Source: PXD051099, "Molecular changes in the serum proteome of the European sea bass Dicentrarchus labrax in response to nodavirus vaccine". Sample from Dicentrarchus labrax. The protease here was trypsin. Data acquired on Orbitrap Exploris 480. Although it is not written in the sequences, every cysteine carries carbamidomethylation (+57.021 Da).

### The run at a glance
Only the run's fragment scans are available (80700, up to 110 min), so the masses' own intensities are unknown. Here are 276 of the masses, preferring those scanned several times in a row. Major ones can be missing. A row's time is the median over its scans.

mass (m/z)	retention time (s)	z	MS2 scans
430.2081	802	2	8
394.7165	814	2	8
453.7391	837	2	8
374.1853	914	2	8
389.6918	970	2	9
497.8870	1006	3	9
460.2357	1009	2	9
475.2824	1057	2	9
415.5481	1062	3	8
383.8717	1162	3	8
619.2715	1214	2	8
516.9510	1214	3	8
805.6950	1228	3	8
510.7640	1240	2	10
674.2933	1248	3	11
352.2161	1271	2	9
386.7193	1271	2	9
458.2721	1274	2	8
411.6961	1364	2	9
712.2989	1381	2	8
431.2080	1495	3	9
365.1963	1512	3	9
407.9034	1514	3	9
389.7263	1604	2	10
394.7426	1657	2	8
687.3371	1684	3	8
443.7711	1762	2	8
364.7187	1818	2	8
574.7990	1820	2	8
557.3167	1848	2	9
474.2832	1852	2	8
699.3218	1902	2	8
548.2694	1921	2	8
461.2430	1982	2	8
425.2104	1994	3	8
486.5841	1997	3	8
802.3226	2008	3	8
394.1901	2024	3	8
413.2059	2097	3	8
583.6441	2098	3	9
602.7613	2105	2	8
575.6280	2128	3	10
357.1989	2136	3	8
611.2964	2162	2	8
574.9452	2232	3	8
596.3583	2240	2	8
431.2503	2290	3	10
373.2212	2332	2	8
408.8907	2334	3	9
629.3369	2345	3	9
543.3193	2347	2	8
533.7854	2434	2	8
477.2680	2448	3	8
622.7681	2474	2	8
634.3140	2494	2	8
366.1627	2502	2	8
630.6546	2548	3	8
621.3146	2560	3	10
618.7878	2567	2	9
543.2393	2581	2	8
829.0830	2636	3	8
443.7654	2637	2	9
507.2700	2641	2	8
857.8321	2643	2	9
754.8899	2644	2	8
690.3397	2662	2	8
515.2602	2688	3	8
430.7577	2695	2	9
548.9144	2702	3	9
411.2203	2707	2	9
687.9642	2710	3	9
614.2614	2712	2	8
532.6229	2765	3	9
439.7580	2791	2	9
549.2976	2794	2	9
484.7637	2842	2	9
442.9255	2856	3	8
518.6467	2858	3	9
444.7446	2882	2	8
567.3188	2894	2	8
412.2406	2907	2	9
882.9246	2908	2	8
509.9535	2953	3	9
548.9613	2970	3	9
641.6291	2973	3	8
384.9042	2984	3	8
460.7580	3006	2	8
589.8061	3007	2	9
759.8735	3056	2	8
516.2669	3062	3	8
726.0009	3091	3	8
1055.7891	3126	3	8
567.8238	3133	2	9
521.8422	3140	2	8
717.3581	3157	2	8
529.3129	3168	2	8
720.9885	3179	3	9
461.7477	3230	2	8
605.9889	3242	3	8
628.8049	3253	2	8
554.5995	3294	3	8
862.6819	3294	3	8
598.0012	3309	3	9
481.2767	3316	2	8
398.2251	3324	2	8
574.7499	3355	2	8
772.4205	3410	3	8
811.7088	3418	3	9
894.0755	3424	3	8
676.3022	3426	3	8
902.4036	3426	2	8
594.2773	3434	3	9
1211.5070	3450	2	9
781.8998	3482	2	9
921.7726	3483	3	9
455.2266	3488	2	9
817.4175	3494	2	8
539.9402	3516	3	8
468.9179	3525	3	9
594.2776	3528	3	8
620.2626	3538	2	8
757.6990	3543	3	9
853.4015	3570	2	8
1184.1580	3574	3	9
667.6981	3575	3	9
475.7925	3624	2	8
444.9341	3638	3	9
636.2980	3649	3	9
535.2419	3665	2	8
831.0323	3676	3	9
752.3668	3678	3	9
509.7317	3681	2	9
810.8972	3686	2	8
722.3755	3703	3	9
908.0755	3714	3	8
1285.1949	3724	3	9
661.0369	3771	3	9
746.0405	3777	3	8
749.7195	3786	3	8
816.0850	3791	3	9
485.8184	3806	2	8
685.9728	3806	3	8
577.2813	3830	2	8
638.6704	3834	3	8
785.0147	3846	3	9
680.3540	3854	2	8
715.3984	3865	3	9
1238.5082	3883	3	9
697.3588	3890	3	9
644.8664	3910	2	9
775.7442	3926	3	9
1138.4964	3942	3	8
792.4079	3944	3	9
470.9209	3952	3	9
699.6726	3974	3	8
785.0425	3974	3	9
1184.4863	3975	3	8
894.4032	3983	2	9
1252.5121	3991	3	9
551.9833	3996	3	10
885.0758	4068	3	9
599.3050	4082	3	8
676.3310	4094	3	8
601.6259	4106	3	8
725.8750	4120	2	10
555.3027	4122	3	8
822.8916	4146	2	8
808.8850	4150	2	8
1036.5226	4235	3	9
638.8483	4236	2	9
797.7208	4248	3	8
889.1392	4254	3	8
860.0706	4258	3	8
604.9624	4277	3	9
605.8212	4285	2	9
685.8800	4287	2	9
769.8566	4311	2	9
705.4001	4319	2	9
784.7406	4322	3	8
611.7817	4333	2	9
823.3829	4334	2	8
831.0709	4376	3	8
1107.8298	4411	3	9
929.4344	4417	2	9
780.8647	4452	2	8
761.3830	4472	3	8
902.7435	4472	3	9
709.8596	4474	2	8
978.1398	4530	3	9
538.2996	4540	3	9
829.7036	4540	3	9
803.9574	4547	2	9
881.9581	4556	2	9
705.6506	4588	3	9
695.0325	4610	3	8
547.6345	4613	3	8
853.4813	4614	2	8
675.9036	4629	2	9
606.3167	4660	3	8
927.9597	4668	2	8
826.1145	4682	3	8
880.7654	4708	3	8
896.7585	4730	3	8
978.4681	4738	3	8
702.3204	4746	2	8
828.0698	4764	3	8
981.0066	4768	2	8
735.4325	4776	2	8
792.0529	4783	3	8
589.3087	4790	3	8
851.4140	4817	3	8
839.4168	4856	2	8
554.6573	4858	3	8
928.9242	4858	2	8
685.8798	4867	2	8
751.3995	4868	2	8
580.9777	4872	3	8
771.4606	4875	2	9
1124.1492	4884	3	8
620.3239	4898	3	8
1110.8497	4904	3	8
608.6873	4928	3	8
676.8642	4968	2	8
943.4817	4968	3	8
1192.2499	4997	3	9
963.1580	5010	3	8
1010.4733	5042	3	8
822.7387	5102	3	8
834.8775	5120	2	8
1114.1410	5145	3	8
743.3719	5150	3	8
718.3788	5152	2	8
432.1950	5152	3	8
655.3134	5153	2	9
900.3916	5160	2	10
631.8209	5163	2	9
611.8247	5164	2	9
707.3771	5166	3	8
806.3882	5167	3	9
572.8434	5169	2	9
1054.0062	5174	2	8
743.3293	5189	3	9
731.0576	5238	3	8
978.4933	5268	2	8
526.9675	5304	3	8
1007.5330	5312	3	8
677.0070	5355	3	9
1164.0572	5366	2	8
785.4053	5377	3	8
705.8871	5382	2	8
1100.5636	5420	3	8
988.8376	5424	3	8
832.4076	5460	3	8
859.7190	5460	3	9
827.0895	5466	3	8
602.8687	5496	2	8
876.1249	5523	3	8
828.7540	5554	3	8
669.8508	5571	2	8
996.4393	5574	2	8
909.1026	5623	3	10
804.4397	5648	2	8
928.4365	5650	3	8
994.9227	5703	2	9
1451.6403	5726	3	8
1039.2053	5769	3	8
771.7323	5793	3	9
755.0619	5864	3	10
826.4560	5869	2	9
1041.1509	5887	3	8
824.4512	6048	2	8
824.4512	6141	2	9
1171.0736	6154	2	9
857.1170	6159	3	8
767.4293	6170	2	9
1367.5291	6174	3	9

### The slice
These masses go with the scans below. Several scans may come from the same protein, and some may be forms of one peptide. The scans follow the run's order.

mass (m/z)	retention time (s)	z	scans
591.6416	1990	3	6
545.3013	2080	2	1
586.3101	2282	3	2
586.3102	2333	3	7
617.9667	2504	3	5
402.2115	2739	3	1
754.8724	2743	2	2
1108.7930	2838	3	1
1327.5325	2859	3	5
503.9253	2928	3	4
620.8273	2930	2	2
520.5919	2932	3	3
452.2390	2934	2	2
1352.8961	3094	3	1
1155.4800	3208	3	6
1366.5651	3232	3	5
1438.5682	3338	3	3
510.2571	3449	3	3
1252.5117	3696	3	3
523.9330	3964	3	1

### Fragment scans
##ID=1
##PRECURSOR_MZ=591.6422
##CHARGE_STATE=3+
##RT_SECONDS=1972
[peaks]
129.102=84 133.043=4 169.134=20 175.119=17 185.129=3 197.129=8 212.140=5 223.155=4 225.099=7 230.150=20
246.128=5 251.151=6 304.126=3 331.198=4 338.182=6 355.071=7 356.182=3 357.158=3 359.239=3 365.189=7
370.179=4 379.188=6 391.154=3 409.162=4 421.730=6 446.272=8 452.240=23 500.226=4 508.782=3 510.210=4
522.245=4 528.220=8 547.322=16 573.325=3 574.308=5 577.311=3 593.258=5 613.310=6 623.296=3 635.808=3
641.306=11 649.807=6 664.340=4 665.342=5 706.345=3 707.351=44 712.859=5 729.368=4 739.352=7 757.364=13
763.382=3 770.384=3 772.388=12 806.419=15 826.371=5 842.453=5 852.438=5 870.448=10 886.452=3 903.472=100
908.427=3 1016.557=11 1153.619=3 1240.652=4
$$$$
Putative peptide: TKTW[+15.9949]SHLPVCTSALR
Est. probability: 90%
Peak annotations: 133.043: imm. C(cam), 169.134: int. PV-CO, 175.119: y1, 185.129: int. AL, 197.129: int. PV, 212.140: b2-H2O, 223.155: int. HL-CO, 225.099: int. SH, 230.150: b2, 251.151: int. HL, 331.198: b3, 338.182: int. SHL, 357.158: int. PVC, 359.239: y3, 370.179: b6-H2O++, 379.188: b6++, 446.272: y4, 452.240: y8++, 508.782: y9++, 528.220: int. TW[+15.9949]SH, 547.322: y5, 577.311: y10++, 707.351: y6, 712.859: y12-H2O++, 729.368: a6, 739.352: b6-H2O, 757.364: b6, 763.382: y13-H2O++, 772.388: y13++, 806.419: y7, 842.453: a7, 852.438: b7-H2O, 870.448: b7, 886.452: y8-NH3, 903.472: y8, 1016.557: y9, 1153.619: y10, 1240.652: y11

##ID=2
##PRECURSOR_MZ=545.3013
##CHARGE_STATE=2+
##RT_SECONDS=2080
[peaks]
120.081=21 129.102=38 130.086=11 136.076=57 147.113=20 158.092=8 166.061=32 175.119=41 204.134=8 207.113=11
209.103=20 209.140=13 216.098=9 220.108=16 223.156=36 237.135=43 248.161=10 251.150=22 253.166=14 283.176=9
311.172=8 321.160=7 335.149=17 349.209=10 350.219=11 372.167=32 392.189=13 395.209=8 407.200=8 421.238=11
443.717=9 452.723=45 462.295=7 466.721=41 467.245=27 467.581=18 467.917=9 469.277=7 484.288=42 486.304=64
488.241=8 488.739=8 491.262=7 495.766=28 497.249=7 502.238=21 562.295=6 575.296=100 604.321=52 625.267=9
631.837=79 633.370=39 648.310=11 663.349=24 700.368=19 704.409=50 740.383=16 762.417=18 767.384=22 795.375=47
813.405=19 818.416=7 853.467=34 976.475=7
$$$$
Putative peptide: VHLYDITTK
Est. probability: 99%
Peak annotations: 129.102: y1-H2O, 130.086: y1-NH3, 136.076: imm. Y, 147.113: y1, 209.140: a2, 237.135: b2, 248.161: y2, 349.209: y3, 350.219: b3, 462.295: y4, 495.766: y8++, 740.383: y6, 853.467: y7

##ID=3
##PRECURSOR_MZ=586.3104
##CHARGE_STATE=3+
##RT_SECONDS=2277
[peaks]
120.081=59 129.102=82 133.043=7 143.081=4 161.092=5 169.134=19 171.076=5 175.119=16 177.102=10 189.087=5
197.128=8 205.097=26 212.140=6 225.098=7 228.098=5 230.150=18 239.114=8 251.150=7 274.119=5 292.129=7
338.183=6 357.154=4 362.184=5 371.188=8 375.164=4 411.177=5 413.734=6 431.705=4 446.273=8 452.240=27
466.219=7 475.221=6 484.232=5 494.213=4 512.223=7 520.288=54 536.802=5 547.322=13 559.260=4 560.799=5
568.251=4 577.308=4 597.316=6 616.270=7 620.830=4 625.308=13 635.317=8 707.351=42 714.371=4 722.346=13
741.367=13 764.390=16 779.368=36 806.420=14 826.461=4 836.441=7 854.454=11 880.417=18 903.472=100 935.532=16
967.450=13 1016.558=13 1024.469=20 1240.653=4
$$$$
Relative to scan 1, the neutral mass is about 16.00 Da lighter. The peaks in common include scan 1's y5, y6, y7, y8, y8++, y9, y10++ and y11. Moved by the same mass, divided by the ion's charge: scan 1's b6 to 741.367, b6++ to 371.188, b7 to 854.454, y13++ to 764.390.
Putative peptide: TKTWSHLPVCTSALR
Est. probability: 99%
Peak annotations: 133.043: imm. C(cam), 175.119: y1, 212.140: b2-H2O, 230.150: b2, 338.183: int. SHL, 357.154: int. TWS-H2O, 362.184: b6-H2O++, 371.188: b6++, 375.164: int. TWS, 411.177: int. WSH, 446.273: y4, 452.240: y8++, 512.223: int. TWSH, 547.322: y5, 577.308: y10++, 620.830: y11++, 707.351: y6, 741.367: b6, 764.390: y13++, 806.420: y7, 826.461: a7, 836.441: b7-H2O, 854.454: b7, 903.472: y8, 1016.558: y9, 1240.653: y11
Likely interfering peptide: FGSTGSDPTFR (2+), giving 205.097: b2, 292.129: b3, 520.288: y4, 635.317: y5, 722.346: y6, 779.368: y7, 880.417: y8, 967.450: y9, 1024.469: y10

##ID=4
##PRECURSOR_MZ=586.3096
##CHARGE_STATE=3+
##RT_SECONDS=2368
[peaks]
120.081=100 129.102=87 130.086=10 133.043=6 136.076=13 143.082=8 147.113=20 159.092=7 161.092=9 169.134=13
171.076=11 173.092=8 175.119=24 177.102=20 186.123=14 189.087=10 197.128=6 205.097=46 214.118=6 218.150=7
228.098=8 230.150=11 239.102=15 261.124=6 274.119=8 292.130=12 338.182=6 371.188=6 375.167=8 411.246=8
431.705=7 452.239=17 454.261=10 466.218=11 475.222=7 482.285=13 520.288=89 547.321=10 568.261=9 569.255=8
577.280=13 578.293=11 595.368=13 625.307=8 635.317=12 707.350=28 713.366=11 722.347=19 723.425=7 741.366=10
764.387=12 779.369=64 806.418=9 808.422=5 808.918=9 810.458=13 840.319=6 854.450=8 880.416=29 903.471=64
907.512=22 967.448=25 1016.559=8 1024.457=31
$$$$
Same precursor as scan 3, but 2 min later. Recurring here: scan 3's y1, y5, y6, y7, y8, y8++, y9 and y13++.
Putative peptide: TKTWSHLPVCTSALR
Est. probability: 99%
Peak annotations: 133.043: imm. C(cam), 159.092: imm. W, 175.119: y1, 230.150: b2, 371.188: b6++, 452.239: y8++, 547.321: y5, 707.350: y6, 741.366: b6, 764.387: y13++, 806.418: y7, 854.450: b7, 903.471: y8, 1016.559: y9
Likely interfering peptide: FGSTGSDPTFR (2+), giving 205.097: b2, 292.130: b3, 520.288: y4, 635.317: y5, 722.347: y6, 779.369: y7, 880.416: y8, 967.448: y9

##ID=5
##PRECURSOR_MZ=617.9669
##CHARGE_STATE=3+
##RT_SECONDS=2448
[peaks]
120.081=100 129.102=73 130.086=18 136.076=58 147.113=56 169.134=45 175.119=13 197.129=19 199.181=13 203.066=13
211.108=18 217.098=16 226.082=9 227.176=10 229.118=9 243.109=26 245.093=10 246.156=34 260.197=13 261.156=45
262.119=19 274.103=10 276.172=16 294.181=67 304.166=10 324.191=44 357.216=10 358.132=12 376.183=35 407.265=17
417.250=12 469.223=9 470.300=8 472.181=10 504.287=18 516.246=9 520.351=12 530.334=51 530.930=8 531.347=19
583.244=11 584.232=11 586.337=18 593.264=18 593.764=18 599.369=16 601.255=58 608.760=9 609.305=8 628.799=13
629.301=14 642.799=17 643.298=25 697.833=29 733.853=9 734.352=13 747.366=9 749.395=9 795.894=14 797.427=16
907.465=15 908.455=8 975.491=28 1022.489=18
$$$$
Putative peptide: FNPVSGEVN[+0.9840]GTYPKDAR
Est. probability: 98%
Peak annotations: 120.081: imm. F, 136.076: imm. Y, 175.119: y1, 245.093: b2-NH3, 246.156: y2, 262.119: b2, 274.103: int. SGE, 530.930: y15+++, 586.337: y5, 697.833: y13++, 747.366: y14++, 749.395: y6, 795.894: y15++, 907.465: y8, 1022.489: y9

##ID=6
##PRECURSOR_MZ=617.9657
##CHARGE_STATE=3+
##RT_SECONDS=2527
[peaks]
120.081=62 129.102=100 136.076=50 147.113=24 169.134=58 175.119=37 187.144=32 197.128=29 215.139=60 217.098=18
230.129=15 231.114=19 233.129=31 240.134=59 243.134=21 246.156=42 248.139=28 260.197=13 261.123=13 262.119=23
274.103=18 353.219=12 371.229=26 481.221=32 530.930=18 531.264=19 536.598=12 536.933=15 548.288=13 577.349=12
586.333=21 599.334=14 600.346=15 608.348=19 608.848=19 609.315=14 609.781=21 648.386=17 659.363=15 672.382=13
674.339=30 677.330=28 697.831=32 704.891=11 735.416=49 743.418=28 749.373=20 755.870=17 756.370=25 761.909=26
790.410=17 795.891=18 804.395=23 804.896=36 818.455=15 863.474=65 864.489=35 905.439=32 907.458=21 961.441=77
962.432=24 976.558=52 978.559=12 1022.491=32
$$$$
The same precursor as scan 5. The peaks in common include that scan's y1, y2, y5, y8, y9, y13++, y15++ and y15+++.
Putative peptide: FNPVSGEVN[+0.9840]GTYPKDAR
Est. probability: 80%
Other possibilities: other 20%
Peak annotations: 120.081: imm. F, 136.076: imm. Y, 175.119: y1, 246.156: y2, 262.119: b2, 530.930: y15+++, 531.264: y15+++ 13C, 586.333: y5, 697.831: y13++, 795.891: y15++, 907.458: y8, 1022.491: y9

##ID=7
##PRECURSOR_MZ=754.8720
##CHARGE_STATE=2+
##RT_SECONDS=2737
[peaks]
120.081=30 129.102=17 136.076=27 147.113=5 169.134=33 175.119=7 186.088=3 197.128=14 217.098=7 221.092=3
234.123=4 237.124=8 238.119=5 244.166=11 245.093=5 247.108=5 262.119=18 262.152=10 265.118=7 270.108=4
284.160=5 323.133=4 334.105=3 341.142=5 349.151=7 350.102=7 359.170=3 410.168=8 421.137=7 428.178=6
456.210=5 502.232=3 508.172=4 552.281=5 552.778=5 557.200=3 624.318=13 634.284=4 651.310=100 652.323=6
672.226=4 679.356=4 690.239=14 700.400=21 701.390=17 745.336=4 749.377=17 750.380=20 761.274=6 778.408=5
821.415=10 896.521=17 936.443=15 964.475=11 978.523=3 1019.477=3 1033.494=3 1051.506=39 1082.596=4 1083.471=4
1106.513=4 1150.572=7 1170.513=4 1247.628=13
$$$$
Putative peptide: FNPVSGEVNGTYPK
Est. probability: 99%
Peak annotations: 120.081: imm. F, 129.102: y1-H2O, 136.076: imm. Y, 147.113: y1, 234.123: a2, 244.166: y2, 245.093: b2-NH3, 262.119: b2, 284.160: int. PVS, 359.170: b3, 624.318: y12++, 778.408: y7, 964.475: y9, 1033.494: y10-H2O, 1051.506: y10, 1150.572: y11, 1247.628: y12

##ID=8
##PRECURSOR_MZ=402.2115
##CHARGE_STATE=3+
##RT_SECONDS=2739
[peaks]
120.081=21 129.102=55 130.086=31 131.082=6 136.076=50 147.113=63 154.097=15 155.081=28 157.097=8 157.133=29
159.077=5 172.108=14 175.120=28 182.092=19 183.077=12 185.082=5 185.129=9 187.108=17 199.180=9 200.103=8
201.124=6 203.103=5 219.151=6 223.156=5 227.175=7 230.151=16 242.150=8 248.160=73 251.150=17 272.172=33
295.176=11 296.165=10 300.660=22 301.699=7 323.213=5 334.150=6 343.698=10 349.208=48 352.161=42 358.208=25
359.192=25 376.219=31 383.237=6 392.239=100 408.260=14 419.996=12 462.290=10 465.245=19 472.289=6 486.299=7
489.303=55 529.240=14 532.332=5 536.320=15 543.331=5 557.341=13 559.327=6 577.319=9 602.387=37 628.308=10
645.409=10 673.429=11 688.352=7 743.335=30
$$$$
Compared with scan 2, this peptide measures about 115.02 Da heavier. Shared peaks include scan 2's y1, y2, y3 and y4. Shifted by that mass: that scan's b2 to 352.161 (b3 here), b3 to 465.245 (b4 here).
Putative peptide: DVHLYDITTK
Est. probability: 99%
Peak annotations: 129.102: y1-H2O, 130.086: y1-NH3, 136.076: imm. Y, 147.113: y1, 187.108: a2, 230.151: y2-H2O, 248.160: y2, 334.150: b3-H2O, 349.208: y3, 352.161: b3, 462.290: y4, 465.245: b4, 529.240: int. HLYD, 577.319: y5, 628.308: b5, 743.335: b6

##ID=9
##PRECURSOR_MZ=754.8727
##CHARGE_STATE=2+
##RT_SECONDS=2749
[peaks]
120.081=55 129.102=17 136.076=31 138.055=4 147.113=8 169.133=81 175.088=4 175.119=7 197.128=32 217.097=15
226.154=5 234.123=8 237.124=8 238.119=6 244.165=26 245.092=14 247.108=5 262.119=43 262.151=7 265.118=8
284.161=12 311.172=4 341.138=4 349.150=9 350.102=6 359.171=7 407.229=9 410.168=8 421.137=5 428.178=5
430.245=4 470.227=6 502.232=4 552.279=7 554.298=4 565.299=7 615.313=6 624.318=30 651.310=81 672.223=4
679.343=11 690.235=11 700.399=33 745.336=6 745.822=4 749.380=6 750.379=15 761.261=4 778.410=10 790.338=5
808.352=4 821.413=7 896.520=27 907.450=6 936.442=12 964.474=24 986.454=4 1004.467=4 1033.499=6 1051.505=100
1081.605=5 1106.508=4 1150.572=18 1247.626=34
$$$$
The same precursor as scan 7 and at about the same time. The peaks in common include that scan's y1, y2, y7, y9, y10, y11, y12 and y12++.
Putative peptide: FNPVSGEVNGTYPK
Est. probability: 99%
Peak annotations: 120.081: imm. F, 129.102: y1-H2O, 136.076: imm. Y, 147.113: y1, 169.133: int. PV-CO, 197.128: int. PV, 226.154: y2-H2O, 234.123: a2, 244.165: y2, 245.092: b2-NH3, 262.119: b2, 284.161: int. PVS, 311.172: int. NPV, 359.171: b3, 407.229: y3, 470.227: int. PVSGE, 565.299: y5, 615.313: y12-H2O++, 624.318: y12++, 679.343: y6, 778.410: y7, 907.450: y8, 964.474: y9, 1033.499: y10-H2O, 1051.505: y10, 1150.572: y11, 1247.626: y12
Likely interfering peptide: YTYGQPVPGSVNVK (2+), giving 265.118: b2, 428.178: b3, 700.399: y7, 896.520: y9, 1081.605: y11

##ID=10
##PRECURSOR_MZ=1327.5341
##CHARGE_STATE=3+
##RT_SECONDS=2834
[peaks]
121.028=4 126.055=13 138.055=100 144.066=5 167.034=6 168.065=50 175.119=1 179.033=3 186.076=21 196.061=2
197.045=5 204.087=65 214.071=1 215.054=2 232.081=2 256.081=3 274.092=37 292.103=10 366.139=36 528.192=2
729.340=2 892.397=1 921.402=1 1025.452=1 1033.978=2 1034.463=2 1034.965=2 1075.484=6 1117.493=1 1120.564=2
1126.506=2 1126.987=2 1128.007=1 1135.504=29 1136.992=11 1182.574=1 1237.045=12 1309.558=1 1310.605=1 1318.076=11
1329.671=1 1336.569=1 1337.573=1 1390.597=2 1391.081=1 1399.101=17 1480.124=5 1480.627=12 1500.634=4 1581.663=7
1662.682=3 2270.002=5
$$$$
Putative peptide: WLEHYYCFHGHN[+1913.6770]FTR
Est. probability: 90%
Peak annotations: 138.055: HexNAc fragment, 144.066: HexNAc fragment, 168.065: HexNAc-2H2O, 175.119: y1, 186.076: HexNAc-H2O, 204.087: HexNAc, 274.092: NeuAc-H2O, 292.103: NeuAc, 366.139: HexHexNAc, 528.192: Hex2HexNAc, 729.340: b5, 892.397: b6, 1135.504: Y1++, 1237.045: Y2++, 1318.076: Y3++, 1336.569: b9, 1337.573: b9 13C, 1399.101: Y4++, 1480.124: Y5++, 1480.627: Y5++ 13C, 2270.002: Y1

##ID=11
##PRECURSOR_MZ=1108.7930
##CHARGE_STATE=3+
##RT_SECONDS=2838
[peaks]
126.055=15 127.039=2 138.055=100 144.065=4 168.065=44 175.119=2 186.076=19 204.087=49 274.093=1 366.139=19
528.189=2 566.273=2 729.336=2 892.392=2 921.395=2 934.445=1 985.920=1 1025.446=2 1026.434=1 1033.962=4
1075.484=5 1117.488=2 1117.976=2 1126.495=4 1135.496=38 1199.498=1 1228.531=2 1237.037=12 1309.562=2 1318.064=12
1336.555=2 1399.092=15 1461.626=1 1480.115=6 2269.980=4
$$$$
Putative peptide: WLEHYYCFHGHN[+1257.4494]FTR
Est. probability: 90%
Peak annotations: 138.055: HexNAc fragment, 144.065: HexNAc fragment, 168.065: HexNAc-2H2O, 175.119: y1, 186.076: HexNAc-H2O, 204.087: HexNAc, 366.139: HexHexNAc, 528.189: Hex2HexNAc, 566.273: b4, 729.336: b5, 892.392: b6, 1033.962: Y0++, 1135.496: Y1++, 1199.498: b8, 1237.037: Y2++, 1318.064: Y3++, 1336.555: b9, 1399.092: Y4++, 1480.115: Y5++, 2269.980: Y1

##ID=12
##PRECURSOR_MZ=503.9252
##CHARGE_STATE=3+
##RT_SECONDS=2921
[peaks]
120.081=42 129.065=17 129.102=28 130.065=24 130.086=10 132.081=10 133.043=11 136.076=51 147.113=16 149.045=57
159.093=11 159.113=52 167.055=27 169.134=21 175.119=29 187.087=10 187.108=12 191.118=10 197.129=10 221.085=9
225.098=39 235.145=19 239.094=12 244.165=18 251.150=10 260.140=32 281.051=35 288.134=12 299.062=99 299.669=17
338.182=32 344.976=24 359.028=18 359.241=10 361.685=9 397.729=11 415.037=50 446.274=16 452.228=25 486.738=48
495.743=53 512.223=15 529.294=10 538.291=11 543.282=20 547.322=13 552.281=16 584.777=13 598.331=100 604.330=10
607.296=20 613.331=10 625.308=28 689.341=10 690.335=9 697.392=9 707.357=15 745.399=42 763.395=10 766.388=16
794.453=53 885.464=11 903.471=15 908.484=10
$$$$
Putative peptide: none found

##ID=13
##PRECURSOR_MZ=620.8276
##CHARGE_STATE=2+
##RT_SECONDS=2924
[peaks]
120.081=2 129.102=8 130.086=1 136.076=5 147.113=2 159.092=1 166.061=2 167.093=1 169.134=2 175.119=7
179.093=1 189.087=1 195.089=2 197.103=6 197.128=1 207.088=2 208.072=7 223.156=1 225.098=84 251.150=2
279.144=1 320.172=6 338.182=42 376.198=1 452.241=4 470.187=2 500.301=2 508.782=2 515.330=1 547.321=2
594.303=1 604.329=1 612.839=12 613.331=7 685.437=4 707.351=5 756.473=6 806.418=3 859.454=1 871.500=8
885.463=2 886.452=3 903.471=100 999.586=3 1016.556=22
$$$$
Compared with scan 4, this peptide measures about 516.27 Da lighter. The peaks in common include that scan's y1, y5, y6, y7, y8, y8++ and y9. Shifted by that mass: scan 4's b6 to 225.098 (b2 here), b7 to 338.182 (b3 here).
Putative peptide: SHLPVCTSALR
Est. probability: 99%
Peak annotations: 169.134: int. PV-CO, 175.119: y1, 189.087: int. TS, 197.103: a2, 197.128: int. PV, 207.088: b2-H2O, 223.156: int. HL-CO, 225.098: b2, 251.150: int. HL, 320.172: b3-H2O, 338.182: b3, 452.241: y8++, 508.782: y9++, 547.321: y5, 707.351: y6, 806.418: y7, 885.463: y8-H2O, 886.452: y8-NH3, 903.471: y8, 1016.556: y9

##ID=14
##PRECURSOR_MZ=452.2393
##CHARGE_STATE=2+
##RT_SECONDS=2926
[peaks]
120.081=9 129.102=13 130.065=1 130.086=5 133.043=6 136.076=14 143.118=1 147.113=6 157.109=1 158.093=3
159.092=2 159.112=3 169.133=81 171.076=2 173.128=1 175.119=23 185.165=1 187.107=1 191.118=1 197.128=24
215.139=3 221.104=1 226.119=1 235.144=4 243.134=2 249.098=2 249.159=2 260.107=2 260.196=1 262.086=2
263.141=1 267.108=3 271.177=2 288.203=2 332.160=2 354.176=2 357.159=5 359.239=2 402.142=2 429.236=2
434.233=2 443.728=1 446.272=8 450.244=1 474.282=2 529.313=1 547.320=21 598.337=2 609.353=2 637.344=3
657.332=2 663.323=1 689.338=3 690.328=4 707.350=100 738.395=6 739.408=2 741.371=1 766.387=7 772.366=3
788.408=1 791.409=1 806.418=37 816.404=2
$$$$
Relative to scan 13, the neutral mass is about 337.18 Da lighter. The peaks in common include scan 13's y1, y5, y6 and y7.
Putative peptide: PVCTSALR
Est. probability: 99%
Peak annotations: 133.043: imm. C(cam), 157.109: y1-H2O, 158.093: y1-NH3, 169.133: a2, 175.119: y1, 197.128: b2, 260.107: int. VC, 262.086: int. CT, 271.177: y2-NH3, 288.203: y2, 354.176: y6++, 357.159: b3, 359.239: y3, 443.728: precursor-NH3++, 446.272: y4, 529.313: y5-H2O, 547.320: y5, 689.338: y6-H2O, 690.328: y6-NH3, 707.350: y6, 788.408: y7-H2O, 806.418: y7

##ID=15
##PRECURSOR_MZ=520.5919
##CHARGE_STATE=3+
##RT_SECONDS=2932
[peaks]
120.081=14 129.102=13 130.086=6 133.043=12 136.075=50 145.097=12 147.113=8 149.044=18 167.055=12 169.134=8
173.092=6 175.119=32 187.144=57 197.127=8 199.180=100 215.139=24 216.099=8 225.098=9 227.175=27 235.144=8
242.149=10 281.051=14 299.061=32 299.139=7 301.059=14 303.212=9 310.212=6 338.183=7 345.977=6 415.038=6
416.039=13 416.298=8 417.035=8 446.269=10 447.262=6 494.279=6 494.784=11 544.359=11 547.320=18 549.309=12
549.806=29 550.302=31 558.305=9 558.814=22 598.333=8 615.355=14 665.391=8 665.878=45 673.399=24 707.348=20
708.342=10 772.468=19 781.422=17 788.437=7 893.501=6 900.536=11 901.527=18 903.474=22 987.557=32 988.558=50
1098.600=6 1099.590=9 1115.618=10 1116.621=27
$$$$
Putative peptide: TW[+31.9898]SHLPVCTSALR
Est. probability: 35%
Other possibilities: other 65%
Peak annotations: 133.043: imm. C(cam), 175.119: y1, 446.269: y4, 547.320: y5, 707.348: y6, 903.474: y8

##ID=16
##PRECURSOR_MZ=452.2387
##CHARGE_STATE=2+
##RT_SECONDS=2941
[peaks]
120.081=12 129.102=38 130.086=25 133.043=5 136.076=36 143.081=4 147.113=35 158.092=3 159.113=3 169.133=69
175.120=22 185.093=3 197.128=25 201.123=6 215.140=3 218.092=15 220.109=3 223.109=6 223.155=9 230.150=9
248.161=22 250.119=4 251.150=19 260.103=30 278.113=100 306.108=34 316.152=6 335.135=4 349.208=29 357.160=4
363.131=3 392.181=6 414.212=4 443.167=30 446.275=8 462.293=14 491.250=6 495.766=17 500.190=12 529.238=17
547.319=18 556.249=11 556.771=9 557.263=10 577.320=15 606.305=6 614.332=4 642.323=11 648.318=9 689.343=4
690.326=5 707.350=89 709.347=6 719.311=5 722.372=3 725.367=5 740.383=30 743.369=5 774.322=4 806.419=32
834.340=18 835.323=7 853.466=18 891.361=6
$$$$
Same precursor as scan 14 and at about the same time. Shared peaks include that scan's b2, b3, y1, y4, y5, y6 and y7.
Putative peptide: PVCTSALR
Est. probability: 99%
Peak annotations: 133.043: imm. C(cam), 158.092: y1-NH3, 169.133: a2, 175.120: y1, 197.128: b2, 357.160: b3, 446.275: y4, 547.319: y5, 689.343: y6-H2O, 690.326: y6-NH3, 707.350: y6, 806.419: y7

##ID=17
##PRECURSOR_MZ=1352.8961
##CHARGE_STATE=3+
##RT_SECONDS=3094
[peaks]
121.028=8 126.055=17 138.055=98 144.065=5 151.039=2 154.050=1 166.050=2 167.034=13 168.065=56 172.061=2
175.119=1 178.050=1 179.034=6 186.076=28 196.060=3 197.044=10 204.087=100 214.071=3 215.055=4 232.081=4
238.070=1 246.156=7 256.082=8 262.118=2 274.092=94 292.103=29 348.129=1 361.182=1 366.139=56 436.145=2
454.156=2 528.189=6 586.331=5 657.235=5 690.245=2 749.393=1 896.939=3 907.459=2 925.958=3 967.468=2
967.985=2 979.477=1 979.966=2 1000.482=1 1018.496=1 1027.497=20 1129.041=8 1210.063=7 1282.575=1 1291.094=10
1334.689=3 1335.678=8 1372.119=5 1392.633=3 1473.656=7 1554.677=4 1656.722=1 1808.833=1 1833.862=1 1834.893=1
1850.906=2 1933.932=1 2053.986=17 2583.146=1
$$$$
Putative peptide: FNPVSGEVN[+2204.7724]GTYPKDAR as its M+1 isotope
Est. probability: 90%
Peak annotations: 138.055: HexNAc fragment, 144.065: HexNAc fragment, 168.065: HexNAc-2H2O, 175.119: y1, 186.076: HexNAc-H2O, 204.087: HexNAc, 246.156: y2, 262.118: b2, 274.092: NeuAc-H2O, 292.103: NeuAc, 361.182: y3, 366.139: HexHexNAc, 528.189: Hex2HexNAc, 586.331: y5, 657.235: HexHexNAcNeuAc, 749.393: y6, 907.459: y8, 925.958: Y0++, 1027.497: Y1++, 1129.041: Y2++, 1210.063: Y3++, 1291.094: Y4++, 1372.119: Y5++, 1850.906: Y0, 2053.986: Y1

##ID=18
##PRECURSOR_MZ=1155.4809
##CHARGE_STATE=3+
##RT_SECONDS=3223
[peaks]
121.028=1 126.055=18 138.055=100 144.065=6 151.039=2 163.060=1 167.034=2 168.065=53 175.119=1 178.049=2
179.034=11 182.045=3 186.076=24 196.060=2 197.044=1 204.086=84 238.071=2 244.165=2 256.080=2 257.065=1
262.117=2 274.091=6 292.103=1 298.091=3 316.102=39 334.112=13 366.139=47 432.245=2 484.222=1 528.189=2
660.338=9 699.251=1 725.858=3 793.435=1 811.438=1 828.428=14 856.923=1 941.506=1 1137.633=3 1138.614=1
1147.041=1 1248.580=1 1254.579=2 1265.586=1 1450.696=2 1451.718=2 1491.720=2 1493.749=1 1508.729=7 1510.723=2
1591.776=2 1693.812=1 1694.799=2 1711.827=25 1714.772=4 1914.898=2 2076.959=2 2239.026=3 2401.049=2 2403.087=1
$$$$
Putative peptide: unknown

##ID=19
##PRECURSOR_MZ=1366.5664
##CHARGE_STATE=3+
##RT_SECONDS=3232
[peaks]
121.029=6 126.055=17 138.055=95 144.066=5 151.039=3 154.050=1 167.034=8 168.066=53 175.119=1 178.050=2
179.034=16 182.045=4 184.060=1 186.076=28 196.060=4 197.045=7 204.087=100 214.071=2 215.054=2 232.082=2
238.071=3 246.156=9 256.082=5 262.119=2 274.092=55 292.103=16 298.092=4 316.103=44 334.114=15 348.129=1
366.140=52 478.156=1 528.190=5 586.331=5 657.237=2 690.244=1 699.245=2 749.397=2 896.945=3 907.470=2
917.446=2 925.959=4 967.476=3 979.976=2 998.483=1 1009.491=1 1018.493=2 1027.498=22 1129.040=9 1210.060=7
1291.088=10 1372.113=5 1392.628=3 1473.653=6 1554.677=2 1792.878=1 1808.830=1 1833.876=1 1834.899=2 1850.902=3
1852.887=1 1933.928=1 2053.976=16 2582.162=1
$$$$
Putative peptide: FNPVSGEVN[+2245.7990]GTYPKDAR as its M+1 isotope
Est. probability: 90%
Peak annotations: 138.055: HexNAc fragment, 144.066: HexNAc fragment, 168.066: HexNAc-2H2O, 175.119: y1, 186.076: HexNAc-H2O, 204.087: HexNAc, 246.156: y2, 262.119: b2, 274.092: NeuAc-H2O, 292.103: NeuAc, 366.140: HexHexNAc, 528.190: Hex2HexNAc, 586.331: y5, 657.237: HexHexNAcNeuAc, 749.397: y6, 907.470: y8, 925.959: Y0++, 1027.498: Y1++, 1129.040: Y2++, 1210.060: Y3++, 1291.088: Y4++, 1372.113: Y5++, 1850.902: Y0, 2053.976: Y1

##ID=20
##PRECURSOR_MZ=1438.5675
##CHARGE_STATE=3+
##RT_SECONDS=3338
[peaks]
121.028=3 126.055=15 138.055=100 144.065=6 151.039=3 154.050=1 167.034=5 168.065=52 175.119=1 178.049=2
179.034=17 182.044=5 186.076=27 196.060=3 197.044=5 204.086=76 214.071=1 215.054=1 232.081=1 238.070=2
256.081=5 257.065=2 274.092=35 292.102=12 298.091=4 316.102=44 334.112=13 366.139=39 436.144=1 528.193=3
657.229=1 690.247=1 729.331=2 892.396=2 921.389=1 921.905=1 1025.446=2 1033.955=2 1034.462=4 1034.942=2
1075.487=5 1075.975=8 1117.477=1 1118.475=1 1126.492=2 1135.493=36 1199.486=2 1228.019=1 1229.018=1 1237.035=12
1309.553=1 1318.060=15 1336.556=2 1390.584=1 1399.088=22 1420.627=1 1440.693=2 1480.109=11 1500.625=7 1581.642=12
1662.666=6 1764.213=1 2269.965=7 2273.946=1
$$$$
Putative peptide: WLEHYYCFHGHN[+2245.7990]FTR as its M+1 isotope
Est. probability: 90%
Peak annotations: 138.055: HexNAc fragment, 144.065: HexNAc fragment, 168.065: HexNAc-2H2O, 175.119: y1, 186.076: HexNAc-H2O, 204.086: HexNAc, 274.092: NeuAc-H2O, 292.102: NeuAc, 366.139: HexHexNAc, 528.193: Hex2HexNAc, 657.229: HexHexNAcNeuAc, 729.331: b5, 892.396: b6, 1033.955: Y0++, 1034.462: Y0++ 13C, 1135.493: Y1++, 1199.486: b8, 1237.035: Y2++, 1318.060: Y3++, 1336.556: b9, 1399.088: Y4++, 1480.109: Y5++, 2269.965: Y1

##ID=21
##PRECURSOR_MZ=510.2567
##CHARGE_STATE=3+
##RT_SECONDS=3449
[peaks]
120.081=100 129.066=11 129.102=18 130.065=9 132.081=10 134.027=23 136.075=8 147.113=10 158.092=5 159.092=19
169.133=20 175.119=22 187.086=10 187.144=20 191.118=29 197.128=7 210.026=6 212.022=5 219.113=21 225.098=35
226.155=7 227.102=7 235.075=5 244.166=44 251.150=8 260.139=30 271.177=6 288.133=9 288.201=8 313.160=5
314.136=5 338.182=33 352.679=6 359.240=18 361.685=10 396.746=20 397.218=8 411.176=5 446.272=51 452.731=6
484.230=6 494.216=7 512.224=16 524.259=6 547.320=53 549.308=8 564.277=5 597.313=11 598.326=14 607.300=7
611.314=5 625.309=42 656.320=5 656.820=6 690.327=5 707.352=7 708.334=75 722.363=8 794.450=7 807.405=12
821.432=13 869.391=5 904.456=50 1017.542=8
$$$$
Putative peptide: no reliable match

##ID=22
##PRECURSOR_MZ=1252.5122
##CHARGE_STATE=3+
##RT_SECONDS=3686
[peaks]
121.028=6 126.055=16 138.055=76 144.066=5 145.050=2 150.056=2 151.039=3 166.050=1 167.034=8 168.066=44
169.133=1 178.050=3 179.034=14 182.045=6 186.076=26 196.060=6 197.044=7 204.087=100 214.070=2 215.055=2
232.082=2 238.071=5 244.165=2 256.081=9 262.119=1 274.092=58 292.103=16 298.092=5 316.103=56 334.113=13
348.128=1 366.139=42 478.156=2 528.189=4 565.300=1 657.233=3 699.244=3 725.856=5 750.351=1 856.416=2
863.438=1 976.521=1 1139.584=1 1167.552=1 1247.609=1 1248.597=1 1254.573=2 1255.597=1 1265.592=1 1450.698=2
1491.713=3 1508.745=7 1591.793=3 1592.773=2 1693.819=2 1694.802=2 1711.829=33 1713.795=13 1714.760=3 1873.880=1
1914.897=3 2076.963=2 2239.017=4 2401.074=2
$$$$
Putative peptide: FNPVSGEVN[+2245.7990]GTYPK as its M+1 isotope
Est. probability: 90%
Peak annotations: 138.055: HexNAc fragment, 144.066: HexNAc fragment, 168.066: HexNAc-2H2O, 186.076: HexNAc-H2O, 204.087: HexNAc, 244.165: y2, 262.119: b2, 274.092: NeuAc-H2O, 292.103: NeuAc, 366.139: HexHexNAc, 528.189: Hex2HexNAc, 565.300: y5, 657.233: HexHexNAcNeuAc, 856.416: Y1++, 1247.609: y12, 1265.592: b12, 1508.745: Y0, 1711.829: Y1, 1914.897: Y2, 2076.963: Y3, 2239.017: Y4, 2401.074: Y5

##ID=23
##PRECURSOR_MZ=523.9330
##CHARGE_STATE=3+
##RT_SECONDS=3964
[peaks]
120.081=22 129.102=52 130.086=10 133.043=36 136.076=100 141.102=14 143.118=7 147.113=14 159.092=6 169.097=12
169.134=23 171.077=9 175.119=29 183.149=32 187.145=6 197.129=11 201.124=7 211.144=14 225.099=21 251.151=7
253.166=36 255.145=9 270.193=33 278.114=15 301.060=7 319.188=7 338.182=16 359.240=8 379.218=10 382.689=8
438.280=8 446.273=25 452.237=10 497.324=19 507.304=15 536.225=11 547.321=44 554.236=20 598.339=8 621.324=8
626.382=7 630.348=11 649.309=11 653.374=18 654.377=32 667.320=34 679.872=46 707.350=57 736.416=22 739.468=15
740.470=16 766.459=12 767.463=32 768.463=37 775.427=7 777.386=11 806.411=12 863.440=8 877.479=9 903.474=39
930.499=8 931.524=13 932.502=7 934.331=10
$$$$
Compared with scan 4, the neutral mass is about 187.13 Da lighter. Shared peaks include scan 4's y1, y5, y6, y7, y8 and y8++. Shifted by that mass: that scan's b6 to 554.236 (b4 here), b7 to 667.320 (b5 here).
Putative peptide: [+42.0106]-TWSHLPVCTSALR
Est. probability: 70%
Other possibilities: other 30%
Peak annotations: 133.043: imm. C(cam), 159.092: imm. W, 175.119: y1, 270.193: y2-H2O, 338.182: int. SHL, 359.240: y3, 382.689: b6++, 446.273: y4, 452.237: y8++, 536.225: b4-H2O, 547.321: y5, 554.236: b4, 649.309: b5-H2O, 667.320: b5, 707.350: y6, 806.411: y7, 863.440: b7, 903.474: y8

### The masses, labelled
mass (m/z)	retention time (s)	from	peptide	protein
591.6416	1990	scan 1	TKTW[+15.9949]SHLPVCTSALR	hpxb
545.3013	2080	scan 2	VHLYDITTK	hpxb
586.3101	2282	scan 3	TKTWSHLPVCTSALR	hpxb
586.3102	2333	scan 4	TKTWSHLPVCTSALR	hpxb
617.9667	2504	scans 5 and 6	FNPVSGEVN[+0.9840]GTYPKDAR	hpxb
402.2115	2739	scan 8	DVHLYDITTK	hpxb
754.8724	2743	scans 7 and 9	FNPVSGEVNGTYPK	hpxb
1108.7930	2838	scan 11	WLEHYYCFHGHN[+1257.4494]FTR	hpxb
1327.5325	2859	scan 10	WLEHYYCFHGHN[+1913.6770]FTR	hpxb
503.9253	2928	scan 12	unknown	-
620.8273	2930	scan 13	SHLPVCTSALR	hpxb
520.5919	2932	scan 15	TW[+31.9898]SHLPVCTSALR (only a guess)	hpxb, if the peptide is right
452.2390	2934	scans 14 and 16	PVCTSALR	hpxb
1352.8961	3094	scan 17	FNPVSGEVN[+2204.7724]GTYPKDAR as its M+1 isotope	hpxb
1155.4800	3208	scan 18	unknown	-
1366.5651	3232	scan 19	FNPVSGEVN[+2245.7990]GTYPKDAR as its M+1 isotope	hpxb
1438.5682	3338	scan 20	WLEHYYCFHGHN[+2245.7990]FTR as its M+1 isotope	hpxb
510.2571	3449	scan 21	unknown	-
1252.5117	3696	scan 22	FNPVSGEVN[+2245.7990]GTYPK as its M+1 isotope	hpxb
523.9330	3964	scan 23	[+42.0106]-TWSHLPVCTSALR (uncertain)	hpxb, if the peptide is right

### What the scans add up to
- Scans 1, 2, 3, 4, 5, 7, 8, 9, 10, 11, 13, 14, 16, 17, 19, 20 and 22: 8 peptides of Hemopexin (hpxb, A0A8C4HWD1). These scans cover residues 182-191 and 195-241 of its 449 residues. Scans 6, 15 and 23 may belong here too.